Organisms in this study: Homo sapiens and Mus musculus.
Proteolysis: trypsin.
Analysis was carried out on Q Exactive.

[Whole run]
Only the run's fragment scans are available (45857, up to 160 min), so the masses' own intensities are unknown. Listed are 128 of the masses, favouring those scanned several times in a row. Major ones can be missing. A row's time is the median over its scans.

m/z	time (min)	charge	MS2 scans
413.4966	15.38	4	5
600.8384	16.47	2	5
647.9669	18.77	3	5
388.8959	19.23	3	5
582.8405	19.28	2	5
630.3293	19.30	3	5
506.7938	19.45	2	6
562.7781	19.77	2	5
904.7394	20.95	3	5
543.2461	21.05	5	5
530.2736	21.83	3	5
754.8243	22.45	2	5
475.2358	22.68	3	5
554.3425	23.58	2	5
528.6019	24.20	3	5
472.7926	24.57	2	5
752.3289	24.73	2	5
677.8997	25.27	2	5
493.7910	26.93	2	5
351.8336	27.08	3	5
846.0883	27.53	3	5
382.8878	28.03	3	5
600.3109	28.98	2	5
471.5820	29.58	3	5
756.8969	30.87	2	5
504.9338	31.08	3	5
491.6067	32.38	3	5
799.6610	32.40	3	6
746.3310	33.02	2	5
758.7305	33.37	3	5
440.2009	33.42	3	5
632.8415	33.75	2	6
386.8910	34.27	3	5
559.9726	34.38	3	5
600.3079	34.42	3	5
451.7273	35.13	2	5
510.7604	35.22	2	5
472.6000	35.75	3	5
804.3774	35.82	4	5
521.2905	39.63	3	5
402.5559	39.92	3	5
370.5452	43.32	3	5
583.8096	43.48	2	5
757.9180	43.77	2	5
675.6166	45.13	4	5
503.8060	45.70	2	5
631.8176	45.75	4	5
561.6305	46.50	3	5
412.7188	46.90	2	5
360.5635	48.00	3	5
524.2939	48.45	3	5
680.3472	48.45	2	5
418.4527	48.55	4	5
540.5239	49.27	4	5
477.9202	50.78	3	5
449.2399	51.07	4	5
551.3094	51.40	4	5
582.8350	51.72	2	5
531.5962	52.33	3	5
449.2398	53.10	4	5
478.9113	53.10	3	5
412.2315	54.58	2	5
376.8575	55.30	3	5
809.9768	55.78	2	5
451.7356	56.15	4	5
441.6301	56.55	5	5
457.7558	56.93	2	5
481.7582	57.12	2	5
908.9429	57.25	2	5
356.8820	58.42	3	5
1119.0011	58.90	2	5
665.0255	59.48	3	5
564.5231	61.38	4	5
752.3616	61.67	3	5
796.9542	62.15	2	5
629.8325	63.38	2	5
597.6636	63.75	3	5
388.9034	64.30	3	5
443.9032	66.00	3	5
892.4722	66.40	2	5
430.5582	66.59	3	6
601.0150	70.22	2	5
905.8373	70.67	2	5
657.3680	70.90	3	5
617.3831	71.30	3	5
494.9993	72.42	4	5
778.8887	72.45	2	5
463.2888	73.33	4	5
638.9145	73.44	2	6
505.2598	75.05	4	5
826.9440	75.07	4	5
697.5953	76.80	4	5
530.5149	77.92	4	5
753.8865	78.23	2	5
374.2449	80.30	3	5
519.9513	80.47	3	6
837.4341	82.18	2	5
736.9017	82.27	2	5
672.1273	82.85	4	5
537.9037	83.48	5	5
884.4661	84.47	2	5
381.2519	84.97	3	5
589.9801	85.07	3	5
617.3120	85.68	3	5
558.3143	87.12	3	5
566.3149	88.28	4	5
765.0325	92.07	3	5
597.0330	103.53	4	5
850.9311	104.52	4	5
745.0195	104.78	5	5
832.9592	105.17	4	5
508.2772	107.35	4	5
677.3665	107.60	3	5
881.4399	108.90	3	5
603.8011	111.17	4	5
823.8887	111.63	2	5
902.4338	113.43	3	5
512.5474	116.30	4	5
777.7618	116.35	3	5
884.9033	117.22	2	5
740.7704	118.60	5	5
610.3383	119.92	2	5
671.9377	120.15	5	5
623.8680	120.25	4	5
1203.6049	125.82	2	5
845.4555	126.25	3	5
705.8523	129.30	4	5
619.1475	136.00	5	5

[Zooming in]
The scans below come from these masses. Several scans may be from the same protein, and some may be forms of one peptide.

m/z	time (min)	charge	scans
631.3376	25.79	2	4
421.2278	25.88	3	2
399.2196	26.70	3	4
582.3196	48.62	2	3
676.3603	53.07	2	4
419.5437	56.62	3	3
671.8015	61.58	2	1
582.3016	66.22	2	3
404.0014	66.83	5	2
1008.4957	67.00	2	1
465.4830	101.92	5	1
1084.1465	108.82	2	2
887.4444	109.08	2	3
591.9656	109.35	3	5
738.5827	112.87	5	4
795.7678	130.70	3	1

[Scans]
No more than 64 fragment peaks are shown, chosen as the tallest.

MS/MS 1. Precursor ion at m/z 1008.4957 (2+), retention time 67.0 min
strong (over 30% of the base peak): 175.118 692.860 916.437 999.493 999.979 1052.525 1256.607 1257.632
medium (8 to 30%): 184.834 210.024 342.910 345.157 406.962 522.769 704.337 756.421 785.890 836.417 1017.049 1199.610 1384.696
Top hit: ALC(cam)TGEKGFGYKGSTFHR [confident]
Interpreted peaks: 1256.61 -> y11, 999.98 -> prec-NH3 2+, 999.49 -> prec-H2O 2+, 1052.53 -> y9, 175.12 -> y1, 916.44 -> y16 2+, 692.86 -> y12 2+, 1199.61 -> y10, 704.34 -> y6, 1384.70 -> y12, 785.89 -> y14 2+, 836.42 -> y15 2+, 345.16 -> b3

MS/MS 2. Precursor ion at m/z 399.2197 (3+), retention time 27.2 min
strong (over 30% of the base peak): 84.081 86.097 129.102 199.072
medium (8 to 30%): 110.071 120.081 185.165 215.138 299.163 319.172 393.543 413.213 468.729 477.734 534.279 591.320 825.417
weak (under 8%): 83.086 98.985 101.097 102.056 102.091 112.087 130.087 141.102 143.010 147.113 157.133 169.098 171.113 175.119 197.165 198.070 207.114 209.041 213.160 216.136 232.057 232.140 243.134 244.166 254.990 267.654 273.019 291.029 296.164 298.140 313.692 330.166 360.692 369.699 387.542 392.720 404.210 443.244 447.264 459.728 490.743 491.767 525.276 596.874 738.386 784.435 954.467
Top hit: KIESFGSKSGR [confident]
Interpreted peaks: 84.08 -> K-NH3 immonium, 86.10 -> L/I immonium, 319.17 -> y3, 534.28 -> y10 2+, 120.08 -> F immonium, 393.54 -> prec-NH3 3+, 477.73 -> y9 2+, 591.32 -> y6, 413.21 -> y8 2+, 825.42 -> y8, 468.73 -> y9-H2O 2+, 447.26 -> y4, 369.70 -> y7 2+, 175.12 -> y1, 738.39 -> y7, 954.47 -> y9, 296.16 -> y6 2+, 404.21 -> y8-H2O 2+, 232.14 -> y2, 330.17 -> internal IES, 267.65 -> y5 2+, 102.06 -> E immonium, 112.09 -> R-NH3 immonium, 360.69 -> y7-H2O 2+, 525.28 -> y10-H2O 2+

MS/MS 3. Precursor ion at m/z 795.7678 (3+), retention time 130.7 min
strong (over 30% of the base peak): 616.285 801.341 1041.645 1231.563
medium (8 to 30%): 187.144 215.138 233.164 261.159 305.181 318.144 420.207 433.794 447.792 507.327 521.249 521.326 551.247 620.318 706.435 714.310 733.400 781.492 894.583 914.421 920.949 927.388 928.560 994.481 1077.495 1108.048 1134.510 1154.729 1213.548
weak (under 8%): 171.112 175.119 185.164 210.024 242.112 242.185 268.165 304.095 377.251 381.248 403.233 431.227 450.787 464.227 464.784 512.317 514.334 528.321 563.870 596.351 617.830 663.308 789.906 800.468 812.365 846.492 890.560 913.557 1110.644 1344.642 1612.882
Top hit: LKGKSPGIIFIPGYLSYMN(deam)GTK [confident]
Interpreted peaks: 1231.56 -> y11, 616.29 -> y11 2+, 1041.65 -> b10, 801.34 -> y7, 1154.73 -> b11, 521.33 -> b10 2+, 894.58 -> b9, 781.49 -> b8, 318.14 -> internal PGY, 1134.51 -> y10, 420.21 -> y4, 233.16 -> internal IF-CO, 914.42 -> y8, 447.79 -> b9 2+, 551.25 -> y5, 714.31 -> y6, 1213.55 -> y11-H2O, 305.18 -> y3, 261.16 -> internal IF, 1077.50 -> y9, 431.23 -> internal IPGY, 268.17 -> internal PGI, 242.11 -> internal SPG, 242.19 -> b2, 528.32 -> internal PGIIF, 514.33 -> b5, 512.32 -> b10-H2O 2+, 381.25 -> internal PGII, 1344.64 -> y12, 171.11 -> internal GI, 304.10 -> internal MN(deam)G

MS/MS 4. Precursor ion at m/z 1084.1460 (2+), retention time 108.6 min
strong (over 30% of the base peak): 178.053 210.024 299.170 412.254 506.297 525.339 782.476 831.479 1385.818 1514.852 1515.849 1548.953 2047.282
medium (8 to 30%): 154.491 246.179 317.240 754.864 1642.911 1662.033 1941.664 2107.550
Top hit: VAQILKEPKVAASVLNPYVK [fairly confident]
Interpreted peaks: 299.17 -> b3, 506.30 -> y4, 1385.82 -> y13, 782.48 -> b7, 412.25 -> b4, 1515.85 -> y14 iso1, 1514.85 -> y14, 525.34 -> b5, 246.18 -> y2

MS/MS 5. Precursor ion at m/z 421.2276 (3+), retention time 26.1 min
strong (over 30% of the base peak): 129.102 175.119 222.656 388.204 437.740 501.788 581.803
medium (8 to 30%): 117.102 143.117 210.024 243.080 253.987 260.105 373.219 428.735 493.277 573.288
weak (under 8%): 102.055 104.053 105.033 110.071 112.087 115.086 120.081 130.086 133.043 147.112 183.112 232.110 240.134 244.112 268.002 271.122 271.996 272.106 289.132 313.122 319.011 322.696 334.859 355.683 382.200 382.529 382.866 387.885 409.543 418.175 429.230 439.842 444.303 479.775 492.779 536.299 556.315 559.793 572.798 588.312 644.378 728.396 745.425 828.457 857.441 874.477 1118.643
Top hit: VC(cam)KETAEIRR [confident]
Interpreted peaks: 501.79 -> y8 2+, 581.80 -> y9 2+, 388.20 -> b3, 437.74 -> y7 2+, 175.12 -> y1, 222.66 -> y3 2+, 373.22 -> y6 2+, 573.29 -> y9-NH3 2+, 260.11 -> b2, 493.28 -> y8-NH3 2+, 428.74 -> y7-H2O 2+, 133.04 -> C(cam) immonium, 232.11 -> a2, 289.13 -> internal C(cam)K, 572.80 -> y9-H2O 2+, 728.40 -> y6-NH3, 492.78 -> y8-H2O 2+, 112.09 -> R-NH3 immonium, 745.43 -> y6, 429.23 -> y7-NH3 2+, 444.30 -> y3, 556.32 -> y4-NH3, 322.70 -> y5 2+, 334.86 -> y8 3+, 874.48 -> y7, 102.06 -> E immonium, 857.44 -> y7-NH3, 418.18 -> internal C(cam)KE, 644.38 -> y5

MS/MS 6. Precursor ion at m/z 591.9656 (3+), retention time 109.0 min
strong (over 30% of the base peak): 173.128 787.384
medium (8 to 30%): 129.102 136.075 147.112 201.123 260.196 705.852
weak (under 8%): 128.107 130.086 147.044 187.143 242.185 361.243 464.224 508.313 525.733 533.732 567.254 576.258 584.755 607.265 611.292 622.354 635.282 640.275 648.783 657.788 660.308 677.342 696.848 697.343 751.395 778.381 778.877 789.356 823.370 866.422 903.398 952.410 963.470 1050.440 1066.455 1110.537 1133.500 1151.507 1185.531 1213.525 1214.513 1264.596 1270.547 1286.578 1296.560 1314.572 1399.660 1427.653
Top hit: SIYGSRFPDENFTLK [confident]
Interpreted peaks: 173.13 -> a2, 787.38 -> y13 2+, 136.08 -> Y immonium, 705.85 -> y12 2+, 201.12 -> b2, 147.11 -> y1, 129.10 -> y1-H2O, 260.20 -> y2, 130.09 -> y1-NH3, 778.88 -> y13-NH3 2+, 778.38 -> y13-H2O 2+, 361.24 -> y3, 751.40 -> y6, 464.22 -> internal YGSR, 677.34 -> y11 2+, 963.47 -> y8, 697.34 -> y12-NH3 2+, 622.35 -> y5, 508.31 -> y4, 242.19 -> y2-H2O, 696.85 -> y12-H2O 2+, 1110.54 -> y9, 866.42 -> y7

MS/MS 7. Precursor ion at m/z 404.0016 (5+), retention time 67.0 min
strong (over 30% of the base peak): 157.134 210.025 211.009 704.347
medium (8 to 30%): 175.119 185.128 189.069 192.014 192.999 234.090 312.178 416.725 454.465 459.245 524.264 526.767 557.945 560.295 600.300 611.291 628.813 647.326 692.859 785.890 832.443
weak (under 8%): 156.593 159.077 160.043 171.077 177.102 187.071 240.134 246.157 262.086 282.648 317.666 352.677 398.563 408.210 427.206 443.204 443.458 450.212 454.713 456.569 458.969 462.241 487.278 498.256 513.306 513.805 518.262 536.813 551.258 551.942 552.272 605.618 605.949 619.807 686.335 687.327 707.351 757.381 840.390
The same neutral mass as scan 1, at another charge and at about the same time. Shared peaks include scan 1's y1, y6, y12 2+ and y14 2+.
Top hit: ALC(cam)TGEKGFGYKGSTFHR [confident]
Interpreted peaks: 704.35 -> y6, 157.13 -> a2, 175.12 -> y1, 312.18 -> y2, 628.81 -> y11 2+, 557.95 -> y15 3+, 611.29 -> y16 3+, 526.77 -> y9 2+, 524.26 -> y14 3+, 459.25 -> y3, 234.09 -> internal C(cam)T-CO, 416.73 -> y7 2+, 692.86 -> y12 2+, 785.89 -> y14 2+, 560.30 -> y4, 647.33 -> y5, 832.44 -> y7, 600.30 -> y10 2+, 185.13 -> b2, 159.08 -> internal TG, 498.26 -> y8 2+, 262.09 -> internal C(cam)T, 687.33 -> y6-NH3, 462.24 -> y12 3+, 408.21 -> y7-NH3 2+, 352.68 -> y6 2+, 757.38 -> y13 2+, 619.81 -> y11-H2O 2+, 156.59 -> y2 2+, 686.34 -> y6-H2O, 187.07 -> internal GE

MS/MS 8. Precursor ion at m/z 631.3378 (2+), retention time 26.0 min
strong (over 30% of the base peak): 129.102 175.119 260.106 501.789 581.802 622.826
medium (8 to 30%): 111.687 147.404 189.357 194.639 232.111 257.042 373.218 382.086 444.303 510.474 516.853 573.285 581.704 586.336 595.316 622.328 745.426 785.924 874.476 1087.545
The same neutral mass as scan 5, at another charge and at about the same time. Shared peaks include scan 5's b2, y1, y3, y6, y6 2+, y7, y8 2+ and y9 2+.
Top hit: VC(cam)KETAEIRR [confident]
Interpreted peaks: 175.12 -> y1, 622.83 -> prec-NH3 2+, 501.79 -> y8 2+, 581.80 -> y9 2+, 260.11 -> b2, 622.33 -> prec-H2O 2+, 573.29 -> y9-NH3 2+, 874.48 -> y7, 1087.55 -> b9, 444.30 -> y3, 745.43 -> y6, 232.11 -> a2, 373.22 -> y6 2+

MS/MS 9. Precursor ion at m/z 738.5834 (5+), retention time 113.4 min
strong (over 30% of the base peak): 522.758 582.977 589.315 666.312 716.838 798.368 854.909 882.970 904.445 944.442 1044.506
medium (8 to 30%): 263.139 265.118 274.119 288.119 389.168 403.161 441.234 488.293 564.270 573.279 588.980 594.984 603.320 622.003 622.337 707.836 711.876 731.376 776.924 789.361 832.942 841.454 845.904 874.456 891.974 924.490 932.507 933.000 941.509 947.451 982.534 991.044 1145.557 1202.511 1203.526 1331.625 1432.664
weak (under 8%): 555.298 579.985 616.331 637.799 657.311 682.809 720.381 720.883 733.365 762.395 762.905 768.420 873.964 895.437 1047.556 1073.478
Top hit: QIGKQEGGPFKAPTIETVVLYTGETPSEQDQGKR [fairly confident]
Interpreted peaks: 1044.51 -> y9, 798.37 -> y14 2+, 716.84 -> y13 2+, 882.97 -> b17-H2O 2+, 666.31 -> y12 2+, 522.76 -> y9 2+, 854.91 -> y15 2+, 904.45 -> y16 2+, 891.97 -> b17 2+, 941.51 -> b18 2+, 573.28 -> y10 2+, 1145.56 -> y10, 933.00 -> b18-NH3 2+, 488.29 -> y4, 932.51 -> b18-H2O 2+, 991.04 -> b19 2+, 789.36 -> y14-H2O 2+, 594.98 -> b17 3+, 841.45 -> b16 2+, 288.12 -> internal TGE, 731.38 -> y6, 1331.63 -> y12, 776.92 -> b15 2+, 982.53 -> b19-NH3 2+, 845.90 -> y15-H2O 2+, 707.84 -> y13-H2O 2+, 947.45 -> y8, 1432.66 -> y13, 564.27 -> y10-H2O 2+, 711.88 -> b14-NH3 2+, 603.32 -> y5, 265.12 -> internal YT, 832.94 -> b16-NH3 2+, 441.23 -> internal PTIE, 389.17 -> internal TGET, 720.88 -> b14 2+ iso1, 657.31 -> y12-H2O 2+, 720.38 -> b14 2+, 895.44 -> y16-H2O 2+, 768.42 -> b15-NH3 2+, 637.80 -> y11 2+

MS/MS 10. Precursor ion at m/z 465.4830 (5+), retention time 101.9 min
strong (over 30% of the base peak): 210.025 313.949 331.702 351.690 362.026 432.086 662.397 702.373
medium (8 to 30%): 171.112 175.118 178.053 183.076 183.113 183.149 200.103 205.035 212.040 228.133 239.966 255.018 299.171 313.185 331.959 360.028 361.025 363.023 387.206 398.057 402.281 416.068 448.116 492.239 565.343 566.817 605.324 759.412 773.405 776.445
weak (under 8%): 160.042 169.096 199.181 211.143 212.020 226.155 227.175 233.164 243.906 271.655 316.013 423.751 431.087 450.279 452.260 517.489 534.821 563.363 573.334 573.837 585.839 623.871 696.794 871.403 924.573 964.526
Against scan 4, the neutral mass is about 156.10 Da heavier. Recurring here: scan 4's b3. Moved by the same mass: that scan's y2 to 402.28 (y3 here), y4 to 662.40 (y5 here).
Top hit: VAQILKEPKVAASVLNPYVKR [fairly confident]
Interpreted peaks: 662.40 -> y5, 331.70 -> y5 2+, 175.12 -> y1, 776.45 -> y6, 402.28 -> y3, 565.34 -> y4, 299.17 -> b3, 171.11 -> b2, 759.41 -> y6-NH3, 573.84 -> y10 2+

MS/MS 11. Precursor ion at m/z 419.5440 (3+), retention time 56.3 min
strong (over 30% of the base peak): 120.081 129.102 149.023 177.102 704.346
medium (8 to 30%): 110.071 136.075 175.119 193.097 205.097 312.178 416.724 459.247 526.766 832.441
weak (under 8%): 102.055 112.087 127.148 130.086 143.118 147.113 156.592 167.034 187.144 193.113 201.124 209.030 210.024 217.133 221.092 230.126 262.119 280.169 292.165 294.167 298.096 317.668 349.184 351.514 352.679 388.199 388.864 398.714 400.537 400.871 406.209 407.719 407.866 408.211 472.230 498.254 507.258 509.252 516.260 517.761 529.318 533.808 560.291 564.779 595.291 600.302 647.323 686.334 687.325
Relative to scan 7, this peptide measures about 759.36 Da lighter. The peaks in common include scan 7's y5, y6, y6 2+, y7, y7 2+, y8 2+, y9 2+ and y10 2+.
Top hit: GFGYKGSTFHR [confident]
Interpreted peaks: 120.08 -> F immonium, 177.10 -> a2, 704.35 -> y6, 416.72 -> y7 2+, 175.12 -> y1, 526.77 -> y9 2+, 193.10 -> internal GY-CO, 136.08 -> Y immonium, 312.18 -> y2, 110.07 -> H immonium, 459.25 -> y3, 832.44 -> y7, 205.10 -> b2, 647.32 -> y5, 408.21 -> y7-NH3 2+, 560.29 -> y4, 156.59 -> y2 2+, 498.25 -> y8 2+, 400.87 -> y10 3+ iso1, 686.33 -> y6-H2O, 407.72 -> y7-H2O 2+, 687.33 -> y6-NH3, 230.13 -> y3 2+, 517.76 -> y9-H2O 2+, 292.17 -> internal YK, 400.54 -> y10 3+, 221.09 -> internal GY, 262.12 -> b3, 351.51 -> y9 3+, 112.09 -> R-NH3 immonium, 349.18 -> internal GYK, 294.17 -> y2-H2O, 406.21 -> internal GYKG, 600.30 -> y10 2+, 352.68 -> y6 2+

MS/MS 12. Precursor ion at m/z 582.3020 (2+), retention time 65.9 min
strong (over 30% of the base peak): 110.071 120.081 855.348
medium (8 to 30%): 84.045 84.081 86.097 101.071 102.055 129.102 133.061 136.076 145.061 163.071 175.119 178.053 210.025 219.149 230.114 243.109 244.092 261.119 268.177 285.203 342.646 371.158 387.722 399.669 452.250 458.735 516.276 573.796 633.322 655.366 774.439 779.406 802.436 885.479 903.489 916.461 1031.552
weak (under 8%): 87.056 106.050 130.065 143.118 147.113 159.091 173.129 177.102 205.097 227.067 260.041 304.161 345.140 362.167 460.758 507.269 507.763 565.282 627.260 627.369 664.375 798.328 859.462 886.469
Top hit: KRPSWFTQN [confident]
Interpreted peaks: 120.08 -> F immonium, 84.05 -> Q-NH3 immonium, 101.07 -> Q immonium, 133.06 -> y1, 84.08 -> K-NH3 immonium, 802.44 -> b6, 285.20 -> b2, 243.11 -> y2-H2O, 244.09 -> y2-NH3, 655.37 -> b5, 573.80 -> prec-NH3 2+, 268.18 -> b2-NH3, 774.44 -> a6, 903.49 -> b7, 261.12 -> y2, 516.28 -> b8 2+, 885.48 -> b7-H2O, 1031.55 -> b8, 452.25 -> b7 2+, 345.14 -> y3-NH3, 159.09 -> W immonium, 627.37 -> a5, 507.27 -> b8-H2O 2+, 87.06 -> N immonium, 507.76 -> b8-NH3 2+, 886.47 -> b7-NH3, 362.17 -> y3

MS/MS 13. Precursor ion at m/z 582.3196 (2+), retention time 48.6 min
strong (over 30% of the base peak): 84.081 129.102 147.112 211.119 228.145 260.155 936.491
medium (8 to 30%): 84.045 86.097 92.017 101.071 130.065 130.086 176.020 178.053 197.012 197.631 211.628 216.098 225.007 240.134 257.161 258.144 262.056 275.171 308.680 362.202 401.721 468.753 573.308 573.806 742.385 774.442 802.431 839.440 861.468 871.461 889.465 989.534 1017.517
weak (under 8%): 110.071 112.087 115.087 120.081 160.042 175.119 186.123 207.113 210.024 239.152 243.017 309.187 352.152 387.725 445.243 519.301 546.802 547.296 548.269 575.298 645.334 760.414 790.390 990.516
Top hit: ARPPPPWSQK [confident]
Interpreted peaks: 211.12 -> b2-NH3, 228.15 -> b2, 129.10 -> y1-H2O, 936.49 -> y8, 147.11 -> y1, 84.08 -> K-NH3 immonium, 260.16 -> b5 2+, 802.43 -> b7, 889.47 -> b8, 362.20 -> y3, 774.44 -> a7, 573.81 -> prec-NH3 2+, 742.39 -> y6, 130.09 -> y1-NH3, 258.14 -> y2-NH3, 1017.52 -> b9, 101.07 -> Q immonium, 989.53 -> a9, 308.68 -> b6 2+, 275.17 -> y2, 839.44 -> y7, 84.05 -> Q-NH3 immonium, 401.72 -> b7 2+, 257.16 -> y2-H2O, 573.31 -> prec-H2O 2+, 468.75 -> y8 2+, 871.46 -> b8-H2O, 861.47 -> a8, 216.10 -> internal SQ, 645.33 -> y5, 546.80 -> y9 2+, 575.30 -> internal PPPPW, 519.30 -> b5, 112.09 -> R-NH3 immonium

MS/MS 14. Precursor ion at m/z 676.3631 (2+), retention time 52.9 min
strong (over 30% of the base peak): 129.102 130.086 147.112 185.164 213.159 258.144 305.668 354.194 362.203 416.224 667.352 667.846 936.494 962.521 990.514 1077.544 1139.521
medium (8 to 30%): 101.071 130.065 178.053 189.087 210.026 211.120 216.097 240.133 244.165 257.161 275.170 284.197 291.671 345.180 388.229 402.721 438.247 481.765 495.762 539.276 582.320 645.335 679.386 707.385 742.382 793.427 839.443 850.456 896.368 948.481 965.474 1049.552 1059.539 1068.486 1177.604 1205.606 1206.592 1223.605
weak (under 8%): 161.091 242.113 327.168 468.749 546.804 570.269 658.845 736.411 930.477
Against scan 13, the neutral mass is about 188.09 Da heavier. Recurring here: that scan's y2, y3, y5, y6, y7, y8, y8 2+ and y9 2+. Moved by the same mass, divided by the ion's charge: that scan's b2 to 416.22 (b4 here), b5 to 707.39 (b7 here), b5 2+ to 354.19 (b7 2+ here), b6 2+ to 402.72 (b8 2+ here), b7 to 990.51 (b9 here).
Top hit: STARPPPPWSQK [fairly confident]
Interpreted peaks: 416.22 -> b4, 354.19 -> b7 2+, 362.20 -> y3, 129.10 -> y1-H2O, 990.51 -> b9, 936.49 -> y8, 147.11 -> y1, 667.85 -> prec-NH3 2+, 1077.54 -> b10, 305.67 -> b6 2+, 962.52 -> a9, 258.14 -> y2-NH3, 130.09 -> y1-NH3, 667.35 -> prec-H2O 2+, 1205.61 -> b11, 402.72 -> b8 2+, 257.16 -> y2-H2O, 101.07 -> Q immonium, 275.17 -> y2, 742.38 -> y6, 216.10 -> internal SQ, 707.39 -> b7, 1059.54 -> b10-H2O, 189.09 -> b2, 1049.55 -> a10, 679.39 -> a7, 1177.60 -> a11, 645.34 -> y5, 582.32 -> y10 2+, 495.76 -> b9 2+, 839.44 -> y7, 388.23 -> a4, 539.28 -> b10 2+, 242.11 -> b3-H2O, 546.80 -> y9 2+, 468.75 -> y8 2+, 161.09 -> a2

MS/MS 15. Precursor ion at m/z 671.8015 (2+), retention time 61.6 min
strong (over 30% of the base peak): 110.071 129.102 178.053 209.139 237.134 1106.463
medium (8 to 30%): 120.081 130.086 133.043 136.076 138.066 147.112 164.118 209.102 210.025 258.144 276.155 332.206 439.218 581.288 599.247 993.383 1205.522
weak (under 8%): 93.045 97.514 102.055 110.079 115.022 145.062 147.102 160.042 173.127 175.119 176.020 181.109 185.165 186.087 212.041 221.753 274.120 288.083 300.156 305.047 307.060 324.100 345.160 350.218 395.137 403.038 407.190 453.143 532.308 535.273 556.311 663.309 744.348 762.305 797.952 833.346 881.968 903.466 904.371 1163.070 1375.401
Top hit: HVLC(cam)AYC(cam)YEK [confident]
Interpreted peaks: 209.14 -> a2, 110.07 -> H immonium, 237.13 -> b2, 1106.46 -> y8, 129.10 -> y1-H2O, 136.08 -> Y immonium, 147.11 -> y1, 332.21 -> b3-H2O, 993.38 -> y7, 599.25 -> y4, 130.09 -> y1-NH3, 1205.52 -> y9, 439.22 -> y3, 133.04 -> C(cam) immonium, 258.14 -> y2-H2O, 276.16 -> y2, 581.29 -> b5, 395.14 -> internal C(cam)AY, 350.22 -> b3, 744.35 -> b6, 904.37 -> b7, 102.06 -> E immonium, 833.35 -> y6, 762.31 -> y5, 345.16 -> internal LC(cam)A, 324.10 -> internal YC(cam), 453.14 -> internal C(cam)YE, 274.12 -> internal LC(cam)

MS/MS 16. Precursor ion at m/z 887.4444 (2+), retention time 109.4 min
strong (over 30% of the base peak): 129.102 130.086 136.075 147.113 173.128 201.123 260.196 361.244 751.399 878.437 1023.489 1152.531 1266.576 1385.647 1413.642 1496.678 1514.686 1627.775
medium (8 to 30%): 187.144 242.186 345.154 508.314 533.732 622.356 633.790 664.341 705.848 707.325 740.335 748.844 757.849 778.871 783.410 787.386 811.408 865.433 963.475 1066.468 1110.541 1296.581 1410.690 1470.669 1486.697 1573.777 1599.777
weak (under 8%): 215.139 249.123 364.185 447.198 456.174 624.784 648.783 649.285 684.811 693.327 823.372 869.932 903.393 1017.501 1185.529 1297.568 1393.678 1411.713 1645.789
The same neutral mass as scan 6, at another charge and at about the same time. Shared peaks include that scan's y3, y4, y5, y6, y8, y9, y12 2+ and y13 2+.
Top hit: SIYGSRFPDENFTLK [confident]
Interpreted peaks: 173.13 -> a2, 147.11 -> y1, 260.20 -> y2, 1023.49 -> b9, 1266.58 -> b11, 129.10 -> y1-H2O, 1514.69 -> b13, 361.24 -> y3, 130.09 -> y1-NH3, 878.44 -> prec-H2O 2+, 201.12 -> b2, 1413.64 -> b12, 136.08 -> Y immonium, 1152.53 -> b10, 1627.78 -> b14, 751.40 -> y6, 1385.65 -> a12, 1496.68 -> b13-H2O, 1599.78 -> a14, 707.33 -> b12 2+, 787.39 -> y13 2+, 811.41 -> b7, 633.79 -> b11 2+, 1486.70 -> a13, 963.48 -> y8, 664.34 -> b6, 1573.78 -> y13, 748.84 -> b13-H2O 2+, 622.36 -> y5, 1110.54 -> y9, 508.31 -> y4, 1410.69 -> y12, 242.19 -> y2-H2O, 757.85 -> b13 2+, 778.87 -> y13-NH3 2+, 705.85 -> y12 2+, 783.41 -> a7, 187.14 -> internal TL-CO, 364.19 -> b3, 1393.68 -> y12-NH3, 624.78 -> b11-H2O 2+, 215.14 -> internal TL, 249.12 -> internal FT, 456.17 -> internal PDEN

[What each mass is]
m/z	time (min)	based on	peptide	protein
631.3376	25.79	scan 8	VC(cam)KETAEIRR	MRPL32
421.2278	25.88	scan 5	VC(cam)KETAEIRR	MRPL32
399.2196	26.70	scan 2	KIESFGSKSGR	PPIF
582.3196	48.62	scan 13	ARPPPPWSQK	SCO1
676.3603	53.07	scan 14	STARPPPPWSQK	SCO1
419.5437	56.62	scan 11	GFGYKGSTFHR	PPIF
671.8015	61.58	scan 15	HVLC(cam)AYC(cam)YEK	MRPL32
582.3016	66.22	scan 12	KRPSWFTQN	MRPL32
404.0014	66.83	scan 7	ALC(cam)TGEKGFGYKGSTFHR	PPIF
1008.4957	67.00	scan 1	ALC(cam)TGEKGFGYKGSTFHR	PPIF
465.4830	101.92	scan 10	VAQILKEPKVAASVLNPYVKR	ATP5PO
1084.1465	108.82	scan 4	VAQILKEPKVAASVLNPYVK	ATP5PO
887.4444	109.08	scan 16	SIYGSRFPDENFTLK	PPIF
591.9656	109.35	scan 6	SIYGSRFPDENFTLK	PPIF
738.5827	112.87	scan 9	QIGKQEGGPFKAPTIETVVLYTGETPSEQDQGKR	MRPL32
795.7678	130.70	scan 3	LKGKSPGIIFIPGYLSYMN(deam)GTK	ABHD10

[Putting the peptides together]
- Scans 1, 2, 6, 7, 11 and 16: 4 peptides of Peptidyl-prolyl cis-trans isomerase F, mitochondrial (PPIF, P30405). These scans cover residues 80-97, 119-133 and 183-193 of its 207 residues.
- Scans 4 and 10: 2 peptides of ATP synthase peripheral stalk subunit OSCP, mitochondrial (ATP5PO, P48047). These scans cover residues 65-85 of its 213 residues.
- Scans 5, 8, 9, 12 and 15: 4 peptides of Large ribosomal subunit protein bL32m (MRPL32, Q9BYC8). These scans cover residues 120-173 and 180-188 of its 188 residues.
- Scans 13 and 14: 2 peptides of Protein SCO1 homolog, mitochondrial (SCO1, O75880). These scans cover residues 68-79 of its 301 residues.